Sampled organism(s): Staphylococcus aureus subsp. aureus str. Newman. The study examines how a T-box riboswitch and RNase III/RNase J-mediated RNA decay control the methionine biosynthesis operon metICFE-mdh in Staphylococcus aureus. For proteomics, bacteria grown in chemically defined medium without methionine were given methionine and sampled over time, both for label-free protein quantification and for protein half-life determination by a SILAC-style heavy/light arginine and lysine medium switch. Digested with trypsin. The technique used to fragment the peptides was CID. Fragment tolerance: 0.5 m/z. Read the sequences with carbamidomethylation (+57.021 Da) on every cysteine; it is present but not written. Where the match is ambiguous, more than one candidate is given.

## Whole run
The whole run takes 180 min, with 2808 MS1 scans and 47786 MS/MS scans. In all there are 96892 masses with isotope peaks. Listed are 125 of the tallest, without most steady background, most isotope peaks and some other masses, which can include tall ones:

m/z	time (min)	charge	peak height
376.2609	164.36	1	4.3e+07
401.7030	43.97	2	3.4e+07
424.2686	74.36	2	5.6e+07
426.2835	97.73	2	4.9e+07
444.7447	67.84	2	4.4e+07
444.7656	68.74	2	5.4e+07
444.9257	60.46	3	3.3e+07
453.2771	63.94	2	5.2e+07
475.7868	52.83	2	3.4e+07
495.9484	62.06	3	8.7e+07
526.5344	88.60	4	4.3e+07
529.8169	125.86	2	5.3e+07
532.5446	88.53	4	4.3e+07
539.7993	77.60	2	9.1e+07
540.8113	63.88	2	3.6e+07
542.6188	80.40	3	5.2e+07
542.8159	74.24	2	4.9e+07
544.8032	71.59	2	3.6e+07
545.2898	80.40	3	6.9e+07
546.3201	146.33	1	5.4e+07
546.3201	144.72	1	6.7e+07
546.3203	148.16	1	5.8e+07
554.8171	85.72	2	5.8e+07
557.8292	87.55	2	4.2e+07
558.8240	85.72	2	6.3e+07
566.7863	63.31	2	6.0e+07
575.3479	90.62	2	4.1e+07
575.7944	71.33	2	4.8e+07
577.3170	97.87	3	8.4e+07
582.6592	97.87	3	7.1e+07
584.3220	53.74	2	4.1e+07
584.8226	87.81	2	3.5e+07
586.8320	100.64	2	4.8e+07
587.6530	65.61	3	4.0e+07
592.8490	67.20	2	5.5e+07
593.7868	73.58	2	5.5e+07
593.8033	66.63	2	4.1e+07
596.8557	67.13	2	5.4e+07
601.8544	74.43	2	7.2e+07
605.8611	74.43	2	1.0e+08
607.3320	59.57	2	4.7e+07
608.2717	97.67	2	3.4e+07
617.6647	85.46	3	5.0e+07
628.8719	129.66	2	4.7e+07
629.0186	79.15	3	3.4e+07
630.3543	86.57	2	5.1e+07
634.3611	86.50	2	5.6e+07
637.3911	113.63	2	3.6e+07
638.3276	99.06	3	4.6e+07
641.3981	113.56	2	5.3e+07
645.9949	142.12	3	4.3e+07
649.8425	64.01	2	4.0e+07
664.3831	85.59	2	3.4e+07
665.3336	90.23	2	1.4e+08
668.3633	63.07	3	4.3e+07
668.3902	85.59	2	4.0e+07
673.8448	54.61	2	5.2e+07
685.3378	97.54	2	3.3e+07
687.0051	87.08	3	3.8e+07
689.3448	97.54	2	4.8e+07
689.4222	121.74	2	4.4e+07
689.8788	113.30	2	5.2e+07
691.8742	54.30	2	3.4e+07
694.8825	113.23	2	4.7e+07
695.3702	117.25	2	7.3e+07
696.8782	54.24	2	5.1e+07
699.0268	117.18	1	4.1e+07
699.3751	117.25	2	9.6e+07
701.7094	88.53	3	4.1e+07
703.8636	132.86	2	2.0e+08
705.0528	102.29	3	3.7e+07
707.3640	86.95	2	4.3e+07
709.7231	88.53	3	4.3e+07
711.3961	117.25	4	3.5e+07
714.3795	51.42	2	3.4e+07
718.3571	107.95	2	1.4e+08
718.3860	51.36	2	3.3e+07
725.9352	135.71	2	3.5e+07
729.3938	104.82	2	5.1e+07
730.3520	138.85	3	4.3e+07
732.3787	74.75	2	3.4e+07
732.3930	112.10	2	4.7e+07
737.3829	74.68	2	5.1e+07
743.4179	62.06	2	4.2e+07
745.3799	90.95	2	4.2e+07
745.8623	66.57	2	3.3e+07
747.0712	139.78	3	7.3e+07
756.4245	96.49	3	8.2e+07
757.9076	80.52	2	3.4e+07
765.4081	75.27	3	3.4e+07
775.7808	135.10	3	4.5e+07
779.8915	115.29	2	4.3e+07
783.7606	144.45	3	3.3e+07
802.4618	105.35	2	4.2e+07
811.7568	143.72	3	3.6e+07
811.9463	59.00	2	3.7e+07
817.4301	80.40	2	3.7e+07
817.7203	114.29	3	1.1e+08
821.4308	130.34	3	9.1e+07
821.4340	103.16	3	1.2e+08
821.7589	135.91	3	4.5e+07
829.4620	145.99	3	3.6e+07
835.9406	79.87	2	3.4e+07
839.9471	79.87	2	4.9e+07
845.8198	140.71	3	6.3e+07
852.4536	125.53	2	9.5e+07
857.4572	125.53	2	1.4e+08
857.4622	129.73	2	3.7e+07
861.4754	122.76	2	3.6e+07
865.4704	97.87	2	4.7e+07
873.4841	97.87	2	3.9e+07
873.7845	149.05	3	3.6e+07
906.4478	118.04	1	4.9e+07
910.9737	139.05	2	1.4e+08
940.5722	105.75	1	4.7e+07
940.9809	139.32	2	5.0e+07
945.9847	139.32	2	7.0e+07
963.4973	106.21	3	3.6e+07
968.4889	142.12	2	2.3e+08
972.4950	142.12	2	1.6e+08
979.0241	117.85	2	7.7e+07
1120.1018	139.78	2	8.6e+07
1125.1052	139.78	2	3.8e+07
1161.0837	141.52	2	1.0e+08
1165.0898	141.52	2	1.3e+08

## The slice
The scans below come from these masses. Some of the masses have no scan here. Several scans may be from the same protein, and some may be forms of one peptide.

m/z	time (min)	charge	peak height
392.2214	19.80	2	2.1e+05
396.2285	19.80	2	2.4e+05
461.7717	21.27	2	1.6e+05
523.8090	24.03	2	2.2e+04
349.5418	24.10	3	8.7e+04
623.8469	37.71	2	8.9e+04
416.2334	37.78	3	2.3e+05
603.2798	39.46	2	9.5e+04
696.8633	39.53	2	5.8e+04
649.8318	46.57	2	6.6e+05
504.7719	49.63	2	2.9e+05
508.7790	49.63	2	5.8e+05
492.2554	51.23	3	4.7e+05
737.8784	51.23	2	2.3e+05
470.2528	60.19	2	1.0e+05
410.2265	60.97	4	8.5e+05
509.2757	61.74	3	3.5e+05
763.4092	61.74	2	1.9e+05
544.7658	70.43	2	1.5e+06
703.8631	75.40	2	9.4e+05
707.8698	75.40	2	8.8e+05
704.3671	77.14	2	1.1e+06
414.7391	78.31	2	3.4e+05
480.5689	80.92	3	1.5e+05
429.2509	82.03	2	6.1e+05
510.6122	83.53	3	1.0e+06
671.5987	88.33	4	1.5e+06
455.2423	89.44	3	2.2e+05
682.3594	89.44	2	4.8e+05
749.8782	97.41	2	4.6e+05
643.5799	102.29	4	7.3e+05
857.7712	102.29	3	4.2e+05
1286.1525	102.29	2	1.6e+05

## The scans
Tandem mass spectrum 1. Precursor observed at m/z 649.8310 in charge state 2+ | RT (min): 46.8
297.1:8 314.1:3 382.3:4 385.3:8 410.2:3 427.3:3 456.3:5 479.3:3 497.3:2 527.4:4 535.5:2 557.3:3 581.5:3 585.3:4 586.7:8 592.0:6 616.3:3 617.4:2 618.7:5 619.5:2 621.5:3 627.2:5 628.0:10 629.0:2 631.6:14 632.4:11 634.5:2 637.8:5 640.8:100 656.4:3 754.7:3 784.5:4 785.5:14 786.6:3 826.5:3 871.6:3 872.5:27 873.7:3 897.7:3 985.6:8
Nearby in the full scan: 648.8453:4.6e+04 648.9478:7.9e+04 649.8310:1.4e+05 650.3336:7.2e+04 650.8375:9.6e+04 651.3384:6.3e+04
Candidates, best first:
1) QGQISEEAASIR[Label:13C(6)15N(4)] 99%
Fragment annotation: b3-NH3 at 297.1, b3 at 314.1, y3 at 385.3, b4-NH3 at 410.2, b4 at 427.3, y4 at 456.3, b5-NH3 at 497.3, y5 at 527.4, precursor-H2O²⁺ at 640.8, y6 at 656.4, y7 at 785.5, y7 iso1 at 786.6, b8-NH3 at 826.5, y8 at 872.5, y8 iso1 at 873.7, y9 at 985.6

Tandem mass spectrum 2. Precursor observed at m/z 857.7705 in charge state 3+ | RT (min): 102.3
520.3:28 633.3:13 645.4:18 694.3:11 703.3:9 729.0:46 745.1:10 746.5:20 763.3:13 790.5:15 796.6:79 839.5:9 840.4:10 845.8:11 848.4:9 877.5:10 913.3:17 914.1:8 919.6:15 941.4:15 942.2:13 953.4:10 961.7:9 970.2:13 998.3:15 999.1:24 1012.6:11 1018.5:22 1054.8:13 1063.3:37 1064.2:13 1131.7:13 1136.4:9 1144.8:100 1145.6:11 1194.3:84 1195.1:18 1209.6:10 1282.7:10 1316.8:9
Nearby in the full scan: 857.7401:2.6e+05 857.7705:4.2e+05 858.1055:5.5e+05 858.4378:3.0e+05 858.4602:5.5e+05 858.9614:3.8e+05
Candidates, best first:
1) AIVYENGPHVTTPEWMLLPMHK[Label:13C(6)15N(2)] 90%
Fragment annotation: y4 at 520.3, y5 at 633.3, y10²⁺ at 645.4, y6 or y12²⁺ at 746.5, b15²⁺ at 848.4, y7 at 877.5, y15²⁺ or b16²⁺ at 913.3, y16²⁺ at 941.4, a9 at 953.4, b17²⁺ at 970.2, y18²⁺ at 1063.3, b20-H2O²⁺ at 1131.7, y19²⁺ at 1144.8, y20²⁺ at 1194.3, b12 at 1282.7

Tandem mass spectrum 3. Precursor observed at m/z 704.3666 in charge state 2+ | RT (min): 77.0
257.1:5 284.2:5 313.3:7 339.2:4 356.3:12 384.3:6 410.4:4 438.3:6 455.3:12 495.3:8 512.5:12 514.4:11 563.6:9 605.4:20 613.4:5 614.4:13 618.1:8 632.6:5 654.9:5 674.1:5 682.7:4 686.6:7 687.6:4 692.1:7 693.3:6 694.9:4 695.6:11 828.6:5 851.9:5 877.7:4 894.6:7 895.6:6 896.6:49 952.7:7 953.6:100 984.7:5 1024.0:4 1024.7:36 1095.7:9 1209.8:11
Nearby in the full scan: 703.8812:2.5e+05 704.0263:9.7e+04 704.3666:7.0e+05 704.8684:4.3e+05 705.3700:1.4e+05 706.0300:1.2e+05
Candidates, best first:
1) VVNAAGPWVDDVR[Label:13C(6)15N(4)] 99%
Fragment annotation: y2 at 284.2, b3 at 313.3, a4 at 356.3, b4 at 384.3, b5-NH3 at 438.3, b5 at 455.3, b6-NH3 at 495.3, b6 at 512.5, y4 at 514.4, y11²⁺ at 605.4, y5 at 613.4, y12²⁺ at 654.9, precursor-H2O²⁺ at 695.6, b9-NH3 at 877.7, b9 at 894.6, y7 at 896.6, y8 at 953.6, y9 at 1024.7, y10 at 1095.7, y11 at 1209.8

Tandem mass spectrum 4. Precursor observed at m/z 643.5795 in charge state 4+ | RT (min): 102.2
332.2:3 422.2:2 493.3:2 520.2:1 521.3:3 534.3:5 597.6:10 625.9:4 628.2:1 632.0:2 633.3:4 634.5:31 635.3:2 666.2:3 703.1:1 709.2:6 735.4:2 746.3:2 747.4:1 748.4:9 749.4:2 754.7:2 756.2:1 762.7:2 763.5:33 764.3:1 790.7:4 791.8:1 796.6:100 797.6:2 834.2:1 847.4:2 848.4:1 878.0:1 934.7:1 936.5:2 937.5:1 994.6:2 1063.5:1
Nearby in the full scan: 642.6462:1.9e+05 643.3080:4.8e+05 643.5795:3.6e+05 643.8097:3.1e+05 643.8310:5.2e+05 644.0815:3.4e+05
Candidates, best first:
1) AIVYENGPHVTTPEWMLLPMHK[Label:13C(6)15N(2)] 99%
Fragment annotation: y5 at 633.3, y17³⁺ at 666.2, y18³⁺ at 709.2, b14²⁺ at 754.7, y19³⁺ at 763.5

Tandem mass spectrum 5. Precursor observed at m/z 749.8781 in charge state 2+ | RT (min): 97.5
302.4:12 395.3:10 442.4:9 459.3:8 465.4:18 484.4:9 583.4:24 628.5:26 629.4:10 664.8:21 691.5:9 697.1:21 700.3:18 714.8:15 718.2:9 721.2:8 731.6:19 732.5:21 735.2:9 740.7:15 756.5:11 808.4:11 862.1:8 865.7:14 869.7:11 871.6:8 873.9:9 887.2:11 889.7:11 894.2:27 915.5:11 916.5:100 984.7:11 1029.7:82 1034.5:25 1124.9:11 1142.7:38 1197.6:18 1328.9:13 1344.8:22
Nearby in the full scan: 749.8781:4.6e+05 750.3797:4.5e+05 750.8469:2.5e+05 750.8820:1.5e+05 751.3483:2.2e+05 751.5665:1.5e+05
Candidates, best first:
1) VAGELLCQYYFK[Label:13C(6)15N(2)] 99%
Fragment annotation: y2 at 302.4, a5 at 442.4, y3 at 465.4, b6 at 583.4, y4 at 628.5, y4 iso1 at 629.4, y5 at 756.5, b8 at 871.6, y6 at 916.5, y7 at 1029.7, b9 at 1034.5, y8 at 1142.7, b10 at 1197.6, y10 at 1328.9, b11 at 1344.8

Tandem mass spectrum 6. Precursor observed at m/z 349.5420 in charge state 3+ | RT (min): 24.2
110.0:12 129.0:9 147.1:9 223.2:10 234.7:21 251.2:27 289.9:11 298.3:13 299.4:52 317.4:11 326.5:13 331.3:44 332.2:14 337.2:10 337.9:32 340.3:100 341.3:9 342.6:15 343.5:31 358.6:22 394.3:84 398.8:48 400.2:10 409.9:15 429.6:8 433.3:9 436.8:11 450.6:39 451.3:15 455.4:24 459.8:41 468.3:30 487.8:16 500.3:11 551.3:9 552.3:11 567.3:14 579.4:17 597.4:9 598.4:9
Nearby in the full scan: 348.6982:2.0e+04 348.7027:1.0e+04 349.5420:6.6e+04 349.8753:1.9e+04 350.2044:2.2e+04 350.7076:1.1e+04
Candidates, best first:
1) HLLSQHALK 99%
Fragment annotation: y1 at 147.1, a2 at 223.2, y4²⁺ at 234.7, b2 at 251.2, y3 at 331.3, precursor-H2O³⁺ at 343.5, b6²⁺ at 358.6, b7²⁺ at 394.3, y7²⁺ at 398.8, b4-H2O at 433.3, b8²⁺ at 450.6, b4 at 451.3, y8²⁺ at 455.4, y4 at 468.3, b5 at 579.4

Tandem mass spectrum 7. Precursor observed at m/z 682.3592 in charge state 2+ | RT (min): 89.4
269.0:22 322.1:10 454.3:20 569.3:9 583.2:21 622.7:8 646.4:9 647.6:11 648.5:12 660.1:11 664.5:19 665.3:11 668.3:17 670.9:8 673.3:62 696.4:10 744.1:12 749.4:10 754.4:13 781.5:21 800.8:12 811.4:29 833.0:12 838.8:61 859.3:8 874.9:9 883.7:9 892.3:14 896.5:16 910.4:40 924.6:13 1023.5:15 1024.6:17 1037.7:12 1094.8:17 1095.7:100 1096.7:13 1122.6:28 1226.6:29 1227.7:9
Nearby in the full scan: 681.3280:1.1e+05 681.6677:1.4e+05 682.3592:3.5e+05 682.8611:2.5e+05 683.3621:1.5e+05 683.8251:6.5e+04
Candidates, best first:
1) HMAQDIVDLVSK[Label:13C(6)15N(2)] 99%
Fragment annotation: b2 at 269.0, b3-H2O at 322.1, y4 at 454.3, y5 at 569.3, b5 at 583.2, y6 at 668.3, precursor-H2O²⁺ at 673.3, b6 at 696.4, y7 at 781.5, b8-H2O at 892.3, y8 at 896.5, b8 at 910.4, b9 at 1023.5, y9 at 1024.6, y10 at 1095.7, y10 iso1 at 1096.7, b10 at 1122.6, y11 at 1226.6, y11 iso1 at 1227.7

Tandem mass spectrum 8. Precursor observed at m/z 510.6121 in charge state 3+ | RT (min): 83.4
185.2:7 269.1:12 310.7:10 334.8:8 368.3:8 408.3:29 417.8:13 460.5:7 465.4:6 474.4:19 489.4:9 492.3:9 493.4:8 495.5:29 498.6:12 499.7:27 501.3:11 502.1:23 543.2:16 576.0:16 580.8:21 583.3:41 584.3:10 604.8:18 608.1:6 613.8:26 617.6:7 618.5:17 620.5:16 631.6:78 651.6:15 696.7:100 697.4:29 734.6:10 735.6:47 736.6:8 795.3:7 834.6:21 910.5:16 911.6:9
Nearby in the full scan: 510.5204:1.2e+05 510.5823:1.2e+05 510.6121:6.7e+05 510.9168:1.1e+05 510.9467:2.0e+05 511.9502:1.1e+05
Against scan 7, the neutral mass is about 166.11 Da heavier. Shared peaks include that scan's b2, b5 and b8. Moved by the same mass: scan 7's y4 to 620.5 (y5 here), y5 to 735.6 (y6 here), y6 to 834.6 (y7 here).
Candidates, best first:
1) HMAQDIVDLVSK[Label:13C(6)15N(2)]R[Label:13C(6)15N(4)] 99%
Fragment annotation: y1 at 185.2, b2 at 269.1, y6²⁺ at 368.3, y3 at 408.3, y7²⁺ at 417.8, y8²⁺ at 474.4, y4-H2O at 489.4, b5 at 583.3, b5 iso1 at 584.3, y5 at 620.5, y11²⁺ at 631.6, y12²⁺ at 696.7, y6 at 735.6, y6 iso1 at 736.6, b7 at 795.3, y7 at 834.6, b8 at 910.5, b8 iso1 at 911.6

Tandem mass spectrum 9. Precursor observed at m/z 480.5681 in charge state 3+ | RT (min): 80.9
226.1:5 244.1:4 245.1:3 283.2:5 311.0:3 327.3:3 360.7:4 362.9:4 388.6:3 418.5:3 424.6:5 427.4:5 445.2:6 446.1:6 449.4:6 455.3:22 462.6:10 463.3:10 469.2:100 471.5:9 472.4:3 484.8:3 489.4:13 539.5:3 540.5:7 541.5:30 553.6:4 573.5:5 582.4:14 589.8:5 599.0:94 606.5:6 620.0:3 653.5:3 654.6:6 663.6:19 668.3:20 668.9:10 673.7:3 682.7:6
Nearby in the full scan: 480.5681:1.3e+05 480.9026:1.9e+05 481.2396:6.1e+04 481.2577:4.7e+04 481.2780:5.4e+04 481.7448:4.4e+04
Candidates, best first:
1) NEDIDEAITHFK[Label:13C(6)15N(2)] 99%
Fragment annotation: b2 at 244.1, y6²⁺ at 362.9, y7²⁺ at 427.4, b4-NH3 at 455.3, y8²⁺ at 484.8, y9²⁺ at 541.5, y10²⁺ at 599.0, y11²⁺ at 663.6

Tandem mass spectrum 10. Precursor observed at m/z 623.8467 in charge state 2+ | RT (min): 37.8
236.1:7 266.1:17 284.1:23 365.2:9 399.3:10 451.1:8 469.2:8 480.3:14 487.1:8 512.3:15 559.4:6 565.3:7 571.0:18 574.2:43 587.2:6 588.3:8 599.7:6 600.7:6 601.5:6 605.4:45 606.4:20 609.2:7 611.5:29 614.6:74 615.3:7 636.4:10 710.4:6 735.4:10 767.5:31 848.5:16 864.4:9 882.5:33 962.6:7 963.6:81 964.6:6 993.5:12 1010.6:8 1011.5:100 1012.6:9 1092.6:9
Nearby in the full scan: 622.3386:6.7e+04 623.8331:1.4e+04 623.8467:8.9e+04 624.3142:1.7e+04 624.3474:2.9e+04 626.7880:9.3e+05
Candidates, best first:
1) VK[Label:13C(6)15N(2)]EDGVVIDEK[Label:13C(6)15N(2)] 99%
Fragment annotation: b2 at 236.1, y2-H2O at 266.1, y2 at 284.1, b3 at 365.2, y3 at 399.3, b4 at 480.3, y4 at 512.3, y10-H2O²⁺ at 565.3, y10²⁺ at 574.2, y5 at 611.5, precursor-H2O²⁺ at 614.6, b6 at 636.4, y6 at 710.4, b7 at 735.4, y7 at 767.5, b8 at 848.5, y8-H2O at 864.4, y8 at 882.5, b9 at 963.6, b9 iso1 at 964.6, y9-H2O at 993.5, y9 at 1011.5, y9 iso1 at 1012.6, b10 at 1092.6

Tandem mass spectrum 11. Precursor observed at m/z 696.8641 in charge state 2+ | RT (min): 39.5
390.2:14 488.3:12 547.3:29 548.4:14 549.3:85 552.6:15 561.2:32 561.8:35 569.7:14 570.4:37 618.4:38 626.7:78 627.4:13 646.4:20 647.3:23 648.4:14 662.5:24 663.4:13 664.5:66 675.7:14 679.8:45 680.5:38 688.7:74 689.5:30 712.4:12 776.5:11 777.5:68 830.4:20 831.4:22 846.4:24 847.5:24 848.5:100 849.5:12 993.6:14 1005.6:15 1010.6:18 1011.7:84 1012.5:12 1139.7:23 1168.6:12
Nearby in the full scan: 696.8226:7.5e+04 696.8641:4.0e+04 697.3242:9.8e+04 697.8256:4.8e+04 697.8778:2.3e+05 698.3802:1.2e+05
Candidates, best first:
1) LR[Label:13C(6)15N(4)]HSNLTQM[Oxidation]MK[Label:13C(6)15N(2)] 20%
2) LR[Label:13C(6)15N(4)]HSNLTQMM[Oxidation]K[Label:13C(6)15N(2)] 15%
3) LKSAM[Oxidation]ANDQGITK 5%
Fragment annotation, assuming the first: y4 at 561.2, b5 at 618.4, y5 at 662.5, y5 iso1 at 663.4, precursor-NH3²⁺ at 688.7

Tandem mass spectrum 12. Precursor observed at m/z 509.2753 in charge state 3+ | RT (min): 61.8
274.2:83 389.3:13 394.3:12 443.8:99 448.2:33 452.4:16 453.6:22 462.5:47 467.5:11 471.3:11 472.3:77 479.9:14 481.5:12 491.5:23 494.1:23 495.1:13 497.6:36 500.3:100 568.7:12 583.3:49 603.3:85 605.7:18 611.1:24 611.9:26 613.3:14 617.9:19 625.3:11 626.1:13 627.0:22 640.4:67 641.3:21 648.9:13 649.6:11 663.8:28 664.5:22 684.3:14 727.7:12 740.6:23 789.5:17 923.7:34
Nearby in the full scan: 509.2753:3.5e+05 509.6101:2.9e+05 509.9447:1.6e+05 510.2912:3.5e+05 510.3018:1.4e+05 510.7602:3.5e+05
Candidates, best first:
1) KVVNAAGPWVDDVR 99%
Fragment annotation: y2 at 274.2, y3 at 389.3, y7²⁺ at 443.8, b9²⁺ at 462.5, y8²⁺ at 472.3, b6 at 583.3, y5 at 603.3, b12-H2O²⁺ at 617.9, b12²⁺ at 627.0, b7 at 640.4, b7 iso1 at 641.3, y6 at 789.5, b9 at 923.7

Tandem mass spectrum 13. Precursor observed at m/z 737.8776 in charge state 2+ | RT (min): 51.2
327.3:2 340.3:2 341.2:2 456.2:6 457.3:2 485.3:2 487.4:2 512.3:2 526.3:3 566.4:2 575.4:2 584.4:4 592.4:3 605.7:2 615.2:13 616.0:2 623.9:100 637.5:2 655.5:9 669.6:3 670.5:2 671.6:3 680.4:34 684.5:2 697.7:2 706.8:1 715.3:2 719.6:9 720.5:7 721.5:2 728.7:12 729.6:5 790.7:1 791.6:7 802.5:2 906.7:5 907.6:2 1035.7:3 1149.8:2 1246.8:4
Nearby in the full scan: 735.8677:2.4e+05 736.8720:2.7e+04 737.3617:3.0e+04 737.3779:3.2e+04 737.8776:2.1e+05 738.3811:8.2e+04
Candidates, best first:
1) DLPNEDK[Label:13C(6)15N(2)]PAFGQK[Label:13C(6)15N(2)] 99%
Fragment annotation: y3 at 340.3, y4 at 487.4, y10²⁺ at 575.4, y11-H2O²⁺ at 615.2, y11²⁺ at 623.9, y6 at 655.5, y12-H2O²⁺ at 671.6, y12²⁺ at 680.4, precursor-H2O²⁺ at 728.7, y7 at 791.6, b7-H2O at 802.5, y8 at 906.7, y8 iso1 at 907.6, y9 at 1035.7, y10 at 1149.8, y11 at 1246.8

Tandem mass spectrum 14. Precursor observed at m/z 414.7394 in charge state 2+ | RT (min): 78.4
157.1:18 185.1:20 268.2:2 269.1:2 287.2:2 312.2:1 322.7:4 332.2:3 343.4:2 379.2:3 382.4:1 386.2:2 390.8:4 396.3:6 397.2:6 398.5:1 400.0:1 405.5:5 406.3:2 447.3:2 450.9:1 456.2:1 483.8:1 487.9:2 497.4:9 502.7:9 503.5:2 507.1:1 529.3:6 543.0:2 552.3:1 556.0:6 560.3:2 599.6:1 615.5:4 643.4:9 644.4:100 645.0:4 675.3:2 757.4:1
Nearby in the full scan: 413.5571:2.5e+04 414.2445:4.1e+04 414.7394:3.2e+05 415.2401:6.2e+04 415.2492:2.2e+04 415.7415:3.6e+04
Candidates, best first:
1) ALFDLNK[Label:13C(6)15N(2)] 99%
Fragment annotation: a2 at 157.1, b2 at 185.1, y5²⁺ at 322.7, b3 at 332.2, y6²⁺ at 379.2, b4 at 447.3, y4 at 497.4, y5 at 644.4

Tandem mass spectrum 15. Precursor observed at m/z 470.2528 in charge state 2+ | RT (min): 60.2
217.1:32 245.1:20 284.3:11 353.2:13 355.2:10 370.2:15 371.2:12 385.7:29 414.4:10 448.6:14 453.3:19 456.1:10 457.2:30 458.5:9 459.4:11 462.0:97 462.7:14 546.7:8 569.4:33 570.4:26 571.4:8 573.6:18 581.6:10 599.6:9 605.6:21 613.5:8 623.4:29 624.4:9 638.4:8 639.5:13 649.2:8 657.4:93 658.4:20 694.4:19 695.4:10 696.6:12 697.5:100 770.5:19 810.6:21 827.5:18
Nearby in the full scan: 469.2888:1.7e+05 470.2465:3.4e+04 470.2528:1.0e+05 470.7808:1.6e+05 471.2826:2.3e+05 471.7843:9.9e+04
Candidates, best first:
1) ENIVNSQK[Label:13C(6)15N(2)] 95%
Fragment annotation: y3-NH3 at 353.2, y3 at 370.2, b6-H2O at 639.5, b6 at 657.4, b6 iso1 at 658.4, y6 at 696.6, y7 at 810.6

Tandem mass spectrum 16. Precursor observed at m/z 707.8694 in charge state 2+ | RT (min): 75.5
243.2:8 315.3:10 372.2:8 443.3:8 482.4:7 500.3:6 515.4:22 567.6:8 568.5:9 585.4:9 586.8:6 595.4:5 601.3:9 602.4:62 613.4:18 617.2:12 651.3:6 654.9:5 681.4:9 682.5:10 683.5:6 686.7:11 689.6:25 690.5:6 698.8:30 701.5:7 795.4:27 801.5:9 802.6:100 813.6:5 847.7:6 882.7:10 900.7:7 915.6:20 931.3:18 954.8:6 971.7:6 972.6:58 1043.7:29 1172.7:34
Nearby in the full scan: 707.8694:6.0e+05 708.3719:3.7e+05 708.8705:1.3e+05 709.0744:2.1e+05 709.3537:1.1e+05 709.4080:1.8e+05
Candidates, best first:
1) LEEAGLTVSSLCK[Label:13C(6)15N(2)] 99%
Fragment annotation: b2 at 243.2, y2 at 315.3, b3 at 372.2, b4 at 443.3, b5-H2O at 482.4, b5 at 500.3, y4 at 515.4, y5-NH3 or a6 at 585.4, y11²⁺ at 586.8, b6-H2O at 595.4, y5 at 602.4, b6 at 613.4, precursor-H2O²⁺ at 698.8, y6 at 701.5, b8-H2O at 795.4, y7 at 802.6, b8 at 813.6, b9 at 900.7, y8 at 915.6, y9 at 972.6, y10 at 1043.7, y11 at 1172.7

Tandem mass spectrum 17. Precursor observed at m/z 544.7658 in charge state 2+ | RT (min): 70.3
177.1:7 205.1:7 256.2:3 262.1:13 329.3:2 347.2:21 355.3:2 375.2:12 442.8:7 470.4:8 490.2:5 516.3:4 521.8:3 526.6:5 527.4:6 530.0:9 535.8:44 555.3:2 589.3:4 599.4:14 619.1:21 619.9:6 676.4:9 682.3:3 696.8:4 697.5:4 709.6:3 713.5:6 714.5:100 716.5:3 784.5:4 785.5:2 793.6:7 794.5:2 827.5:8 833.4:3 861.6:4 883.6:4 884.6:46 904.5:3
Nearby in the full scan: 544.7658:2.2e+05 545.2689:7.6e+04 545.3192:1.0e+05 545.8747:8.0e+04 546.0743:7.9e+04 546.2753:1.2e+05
Candidates, best first:
1) GFGIDEDVAR[Label:13C(6)15N(4)] 99%
Fragment annotation: a2 at 177.1, b2 at 205.1, y2 at 256.2, b3 at 262.1, a4 at 347.2, y3 at 355.3, b4 at 375.2, y8²⁺ at 442.8, y4 at 470.4, b5 at 490.2, y9²⁺ at 516.3, precursor-H2O²⁺ at 535.8, y5 at 599.4, b6 at 619.1, y6 at 714.5, y7 at 827.5, b8 at 833.4, y8 at 884.6, b9 at 904.5

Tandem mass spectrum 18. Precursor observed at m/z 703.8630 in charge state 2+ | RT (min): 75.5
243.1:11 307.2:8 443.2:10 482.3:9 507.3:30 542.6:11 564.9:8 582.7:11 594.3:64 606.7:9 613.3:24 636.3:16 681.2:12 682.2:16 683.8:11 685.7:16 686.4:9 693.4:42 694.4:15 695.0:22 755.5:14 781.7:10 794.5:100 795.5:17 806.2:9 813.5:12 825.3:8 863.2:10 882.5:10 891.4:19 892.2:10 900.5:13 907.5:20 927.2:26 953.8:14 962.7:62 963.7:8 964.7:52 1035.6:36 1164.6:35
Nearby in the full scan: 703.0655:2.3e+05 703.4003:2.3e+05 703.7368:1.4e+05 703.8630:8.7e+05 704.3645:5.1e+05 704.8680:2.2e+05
Against scan 16, this peptide measures about 8.01 Da lighter. Shared peaks include that scan's b2, b4, b6, b8 and b9. Shifted by that mass: scan 16's y2 to 307.2, y4 to 507.3, y5 to 594.3, y6 to 693.4, y7 to 794.5.
Candidates, best first:
1) LEEAGLTVSSLCK 99%
Fragment annotation: b2 at 243.1, y2 at 307.2, b4 at 443.2, b5-H2O at 482.3, y4 at 507.3, y11²⁺ at 582.7, y5 at 594.3, b6 at 613.3, a7 at 686.4, y6 at 693.4, y6 iso1 at 694.4, precursor-H2O²⁺ at 695.0, y7 at 794.5, y7 iso1 at 795.5, b8 at 813.5, b9-H2O at 882.5, b9 at 900.5, y8 at 907.5, y9 at 964.7, y10 at 1035.6, y11 at 1164.6

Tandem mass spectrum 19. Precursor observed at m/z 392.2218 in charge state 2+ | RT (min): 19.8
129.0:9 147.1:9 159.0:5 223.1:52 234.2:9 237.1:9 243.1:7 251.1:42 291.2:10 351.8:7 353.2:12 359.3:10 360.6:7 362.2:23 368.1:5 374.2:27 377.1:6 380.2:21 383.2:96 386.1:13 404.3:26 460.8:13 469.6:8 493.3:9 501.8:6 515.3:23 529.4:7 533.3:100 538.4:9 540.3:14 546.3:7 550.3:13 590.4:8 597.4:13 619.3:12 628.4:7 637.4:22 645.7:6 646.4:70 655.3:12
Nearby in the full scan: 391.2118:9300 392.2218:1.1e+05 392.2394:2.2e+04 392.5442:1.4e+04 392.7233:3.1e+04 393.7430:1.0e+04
Candidates, best first:
1) HIEIGSK 99%
Fragment annotation: y1-H2O at 129.0, y1 at 147.1, a2 at 223.1, y2 at 234.2, b2 at 251.1, y3 at 291.2, b3-H2O at 362.2, b3 at 380.2, precursor-H2O²⁺ at 383.2, y4 at 404.3, b4 at 493.3, y5-H2O at 515.3, y5 at 533.3, b5 at 550.3, b6-H2O at 619.3, y6-H2O at 628.4, b6 at 637.4, y6 at 646.4

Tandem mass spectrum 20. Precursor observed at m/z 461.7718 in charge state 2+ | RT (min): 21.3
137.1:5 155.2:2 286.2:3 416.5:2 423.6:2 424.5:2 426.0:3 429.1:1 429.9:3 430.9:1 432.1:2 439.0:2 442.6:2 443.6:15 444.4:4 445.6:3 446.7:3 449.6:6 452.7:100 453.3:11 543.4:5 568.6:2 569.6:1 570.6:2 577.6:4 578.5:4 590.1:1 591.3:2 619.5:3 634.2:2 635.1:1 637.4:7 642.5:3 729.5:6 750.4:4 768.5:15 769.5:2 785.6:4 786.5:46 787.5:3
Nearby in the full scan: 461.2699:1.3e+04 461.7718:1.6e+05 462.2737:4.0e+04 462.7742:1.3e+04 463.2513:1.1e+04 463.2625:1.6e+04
Candidates, best first:
1) K[Label:13C(6)15N(2)]GSVSGLMK[Label:13C(6)15N(2)] 99%
Fragment annotation: y1 at 155.2, y2 at 286.2, precursor-H2O²⁺ at 452.7, y5 at 543.4, b7-H2O at 619.5, b7 at 637.4, y6 at 642.5, y7 at 729.5, b8-H2O at 750.4, b8 at 768.5, y8 at 786.5, y8 iso1 at 787.5

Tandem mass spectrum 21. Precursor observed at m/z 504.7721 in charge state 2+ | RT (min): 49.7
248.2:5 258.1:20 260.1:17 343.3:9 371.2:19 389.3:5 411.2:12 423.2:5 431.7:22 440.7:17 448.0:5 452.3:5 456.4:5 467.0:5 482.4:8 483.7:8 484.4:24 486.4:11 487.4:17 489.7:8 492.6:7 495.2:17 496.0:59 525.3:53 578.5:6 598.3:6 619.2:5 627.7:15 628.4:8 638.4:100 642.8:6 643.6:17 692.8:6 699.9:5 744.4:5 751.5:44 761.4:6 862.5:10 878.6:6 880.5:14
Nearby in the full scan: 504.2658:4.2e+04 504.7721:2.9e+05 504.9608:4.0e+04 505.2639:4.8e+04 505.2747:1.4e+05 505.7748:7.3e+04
Candidates, best first:
1) GAEIINYTK 99%
Fragment annotation: y2 at 248.2, b3 at 258.1, b4 at 371.2, y3 at 411.2, y7²⁺ at 440.7, a5 at 456.4, b5 at 484.4, precursor-H2O²⁺ at 496.0, y4 at 525.3, b6 at 598.3, y5 at 638.4, b7-NH3 at 744.4, y6 at 751.5, b7 at 761.4, b8 at 862.5, y7 at 880.5

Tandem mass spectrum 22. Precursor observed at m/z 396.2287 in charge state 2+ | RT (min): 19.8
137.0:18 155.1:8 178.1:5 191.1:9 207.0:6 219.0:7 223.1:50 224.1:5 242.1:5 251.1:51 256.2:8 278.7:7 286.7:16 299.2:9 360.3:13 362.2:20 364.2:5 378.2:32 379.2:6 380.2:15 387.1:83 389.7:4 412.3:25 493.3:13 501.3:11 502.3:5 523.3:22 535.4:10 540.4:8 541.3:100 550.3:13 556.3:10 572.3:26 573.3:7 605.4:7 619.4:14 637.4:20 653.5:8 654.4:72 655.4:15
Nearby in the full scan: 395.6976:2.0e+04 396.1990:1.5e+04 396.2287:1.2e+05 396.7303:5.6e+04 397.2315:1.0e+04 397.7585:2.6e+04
Against scan 19, this peptide measures about 8.01 Da heavier. Recurring here: that scan's b2, b3, b4, b5 and b6. Shifted by that mass: that scan's y1 to 155.1, y2 to 242.1, y3 to 299.2, y4 to 412.3, y5 to 541.3.
Candidates, best first:
1) HIEIGSK[Label:13C(6)15N(2)] 99%
Fragment annotation: y1-H2O at 137.0, y1 at 155.1, a2 at 223.1, y2 at 242.1, b2 at 251.1, y3 at 299.2, b3-H2O at 362.2, b3 at 380.2, precursor-H2O²⁺ at 387.1, y4 at 412.3, b4 at 493.3, y5-H2O at 523.3, y5 at 541.3, b5 at 550.3, b6-H2O at 619.4, b6 at 637.4, y6 at 654.4, y6 iso1 at 655.4

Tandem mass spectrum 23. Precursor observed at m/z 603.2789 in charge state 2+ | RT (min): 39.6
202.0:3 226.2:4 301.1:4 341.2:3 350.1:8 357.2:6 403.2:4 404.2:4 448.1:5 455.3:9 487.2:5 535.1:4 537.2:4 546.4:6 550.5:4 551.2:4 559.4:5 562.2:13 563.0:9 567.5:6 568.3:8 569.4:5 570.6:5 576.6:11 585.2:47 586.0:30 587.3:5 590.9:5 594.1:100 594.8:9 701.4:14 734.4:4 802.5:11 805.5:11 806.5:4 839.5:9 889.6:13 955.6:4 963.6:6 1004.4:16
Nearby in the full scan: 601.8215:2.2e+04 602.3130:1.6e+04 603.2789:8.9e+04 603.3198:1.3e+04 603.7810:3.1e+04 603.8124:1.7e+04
Candidates, best first:
1) NSDSTVFNDAK[Label:13C(6)15N(2)] 99%
Fragment annotation: b2 at 202.0, y2 at 226.2, y3 at 341.2, b4 at 404.2, y4 at 455.3, b5-H2O at 487.2, y10²⁺ at 546.4, b6-NH3 at 587.3, precursor-H2O²⁺ at 594.1, y6 at 701.4, b7-NH3 at 734.4, y7 at 802.5, y8 at 889.6, b9-NH3 at 963.6, y9 at 1004.4

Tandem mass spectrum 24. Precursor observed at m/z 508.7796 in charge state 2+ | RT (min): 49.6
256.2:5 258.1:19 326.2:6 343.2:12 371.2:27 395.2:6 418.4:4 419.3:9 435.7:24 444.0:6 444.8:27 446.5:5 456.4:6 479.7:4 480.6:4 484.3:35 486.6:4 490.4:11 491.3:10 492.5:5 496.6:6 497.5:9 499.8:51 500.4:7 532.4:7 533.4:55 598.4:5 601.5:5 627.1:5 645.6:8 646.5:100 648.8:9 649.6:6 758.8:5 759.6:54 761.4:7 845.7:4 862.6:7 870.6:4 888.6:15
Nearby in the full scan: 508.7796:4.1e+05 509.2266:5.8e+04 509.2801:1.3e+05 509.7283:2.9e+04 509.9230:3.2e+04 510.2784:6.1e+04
Compared with scan 21, this peptide measures about 8.01 Da heavier. Recurring here: scan 21's b3, b4, b5, b6, b7 and b8. Shifted by that mass: that scan's y2 to 256.2, y3 to 419.3, y4 to 533.4, y5 to 646.5, y6 to 759.6.
Candidates, best first:
1) GAEIINYTK[Label:13C(6)15N(2)] 99%
Fragment annotation: y2 at 256.2, b3 at 258.1, a4 at 343.2, b4 at 371.2, y3 at 419.3, y7²⁺ at 444.8, a5 at 456.4, b5 at 484.3, precursor-H2O²⁺ at 499.8, y4 at 533.4, b6 at 598.4, y5 at 646.5, y6 at 759.6, b7 at 761.4, b8 at 862.6, y7-H2O at 870.6, y7 at 888.6

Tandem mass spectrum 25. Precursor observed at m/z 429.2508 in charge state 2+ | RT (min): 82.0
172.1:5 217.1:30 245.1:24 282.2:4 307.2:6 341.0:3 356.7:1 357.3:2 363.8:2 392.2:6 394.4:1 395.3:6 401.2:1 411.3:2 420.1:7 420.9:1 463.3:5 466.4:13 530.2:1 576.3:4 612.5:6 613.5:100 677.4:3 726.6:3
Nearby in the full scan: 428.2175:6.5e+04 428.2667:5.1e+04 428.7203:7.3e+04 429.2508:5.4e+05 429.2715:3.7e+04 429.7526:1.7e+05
Candidates, best first:
1) MIFAIPR[Label:13C(6)15N(4)] 99%
Fragment annotation: a2 at 217.1, b2 at 245.1, y2 at 282.2, y5²⁺ at 307.2, b3 at 392.2, y3 at 395.3, b4 at 463.3, y4 at 466.4, b5 at 576.3, y5 at 613.5, y6 at 726.6

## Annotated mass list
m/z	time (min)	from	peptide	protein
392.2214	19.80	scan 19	HIEIGSK	pheS
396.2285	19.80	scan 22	HIEIGSK[Label:13C(6)15N(2)]	pheS
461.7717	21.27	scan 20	K[Label:13C(6)15N(2)]GSVSGLMK[Label:13C(6)15N(2)]	pheS
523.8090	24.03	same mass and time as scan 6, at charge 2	HLLSQHALK	Uncharacterized protein (A0A0H3K8H8)
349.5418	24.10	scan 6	HLLSQHALK	Uncharacterized protein (A0A0H3K8H8)
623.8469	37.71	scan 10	VK[Label:13C(6)15N(2)]EDGVVIDEK[Label:13C(6)15N(2)]	xpt
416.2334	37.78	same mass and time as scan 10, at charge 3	VK[Label:13C(6)15N(2)]EDGVVIDEK[Label:13C(6)15N(2)]	xpt
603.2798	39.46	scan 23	NSDSTVFNDAK[Label:13C(6)15N(2)]	SAV1409
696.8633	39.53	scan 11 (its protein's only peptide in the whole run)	LR[Label:13C(6)15N(4)]HSNLTQM[Oxidation]MK[Label:13C(6)15N(2)] (only a guess)	Soluble hydrogenase subunit (A0A380E2Q8), if the peptide is right (rests on one peptide)
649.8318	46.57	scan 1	QGQISEEAASIR[Label:13C(6)15N(4)]	SAV1409
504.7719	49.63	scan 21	GAEIINYTK	glpD
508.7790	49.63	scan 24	GAEIINYTK[Label:13C(6)15N(2)]	glpD
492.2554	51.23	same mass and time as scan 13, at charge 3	DLPNEDK[Label:13C(6)15N(2)]PAFGQK[Label:13C(6)15N(2)]	pheS
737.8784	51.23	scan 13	DLPNEDK[Label:13C(6)15N(2)]PAFGQK[Label:13C(6)15N(2)]	pheS
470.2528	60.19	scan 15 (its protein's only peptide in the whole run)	ENIVNSQK[Label:13C(6)15N(2)]	YdcF family protein (A0A6M1XR51) (rests on one peptide)
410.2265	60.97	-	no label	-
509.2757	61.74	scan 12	KVVNAAGPWVDDVR	glpD
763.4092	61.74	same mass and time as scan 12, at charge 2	KVVNAAGPWVDDVR	glpD
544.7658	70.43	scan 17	GFGIDEDVAR[Label:13C(6)15N(4)]	glpD
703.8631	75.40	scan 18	LEEAGLTVSSLCK	xpt
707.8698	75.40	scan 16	LEEAGLTVSSLCK[Label:13C(6)15N(2)]	xpt
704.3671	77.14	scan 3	VVNAAGPWVDDVR[Label:13C(6)15N(4)]	glpD
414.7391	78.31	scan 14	ALFDLNK[Label:13C(6)15N(2)]	SAV1409
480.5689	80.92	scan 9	NEDIDEAITHFK[Label:13C(6)15N(2)]	Uncharacterized protein (A0A0H3K8H8)
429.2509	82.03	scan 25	MIFAIPR[Label:13C(6)15N(4)]	glpD
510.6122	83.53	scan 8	HMAQDIVDLVSK[Label:13C(6)15N(2)]R[Label:13C(6)15N(4)]	glpD
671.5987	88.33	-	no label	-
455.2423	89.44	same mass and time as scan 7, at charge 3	HMAQDIVDLVSK[Label:13C(6)15N(2)]	glpD
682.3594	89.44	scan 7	HMAQDIVDLVSK[Label:13C(6)15N(2)]	glpD
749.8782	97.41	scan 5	VAGELLCQYYFK[Label:13C(6)15N(2)]	SAV0553
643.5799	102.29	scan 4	AIVYENGPHVTTPEWMLLPMHK[Label:13C(6)15N(2)]	glpD
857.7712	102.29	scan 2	AIVYENGPHVTTPEWMLLPMHK[Label:13C(6)15N(2)]	glpD
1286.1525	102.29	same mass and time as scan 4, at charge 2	AIVYENGPHVTTPEWMLLPMHK[Label:13C(6)15N(2)]	glpD

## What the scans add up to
- Scans 1, 14 and 23: 3 peptides of Uncharacterized protein SAV1409 (SAV1409, Q99U78). These scans cover residues 8-25 and 209-220 of its 263 residues.
- Scans 2, 3, 4, 7, 8, 12, 17, 21, 24 and 25: 8 peptides of Aerobic glycerol-3-phosphate dehydrogenase (glpD, Q99UH2). These scans cover residues 88-109, 185-193, 225-238, 280-286, 381-393 and 436-445 of its 557 residues.
- Scans 6 and 9: 2 peptides of Uncharacterized protein (NWMN_1521, A0A0H3K8H8). These scans cover residues 185-196 and 205-213 of its 222 residues.
- Scans 10, 16 and 18: 2 peptides of Xanthine phosphoribosyltransferase (xpt, A6QE68). These scans cover residues 8-18 and 165-177 of its 192 residues.
- Scans 13, 19, 20 and 22: 3 peptides of Phenylalanine--tRNA ligase alpha subunit (pheS, A6QG39). These scans cover residues 38-46, 50-62 and 103-109 of its 352 residues.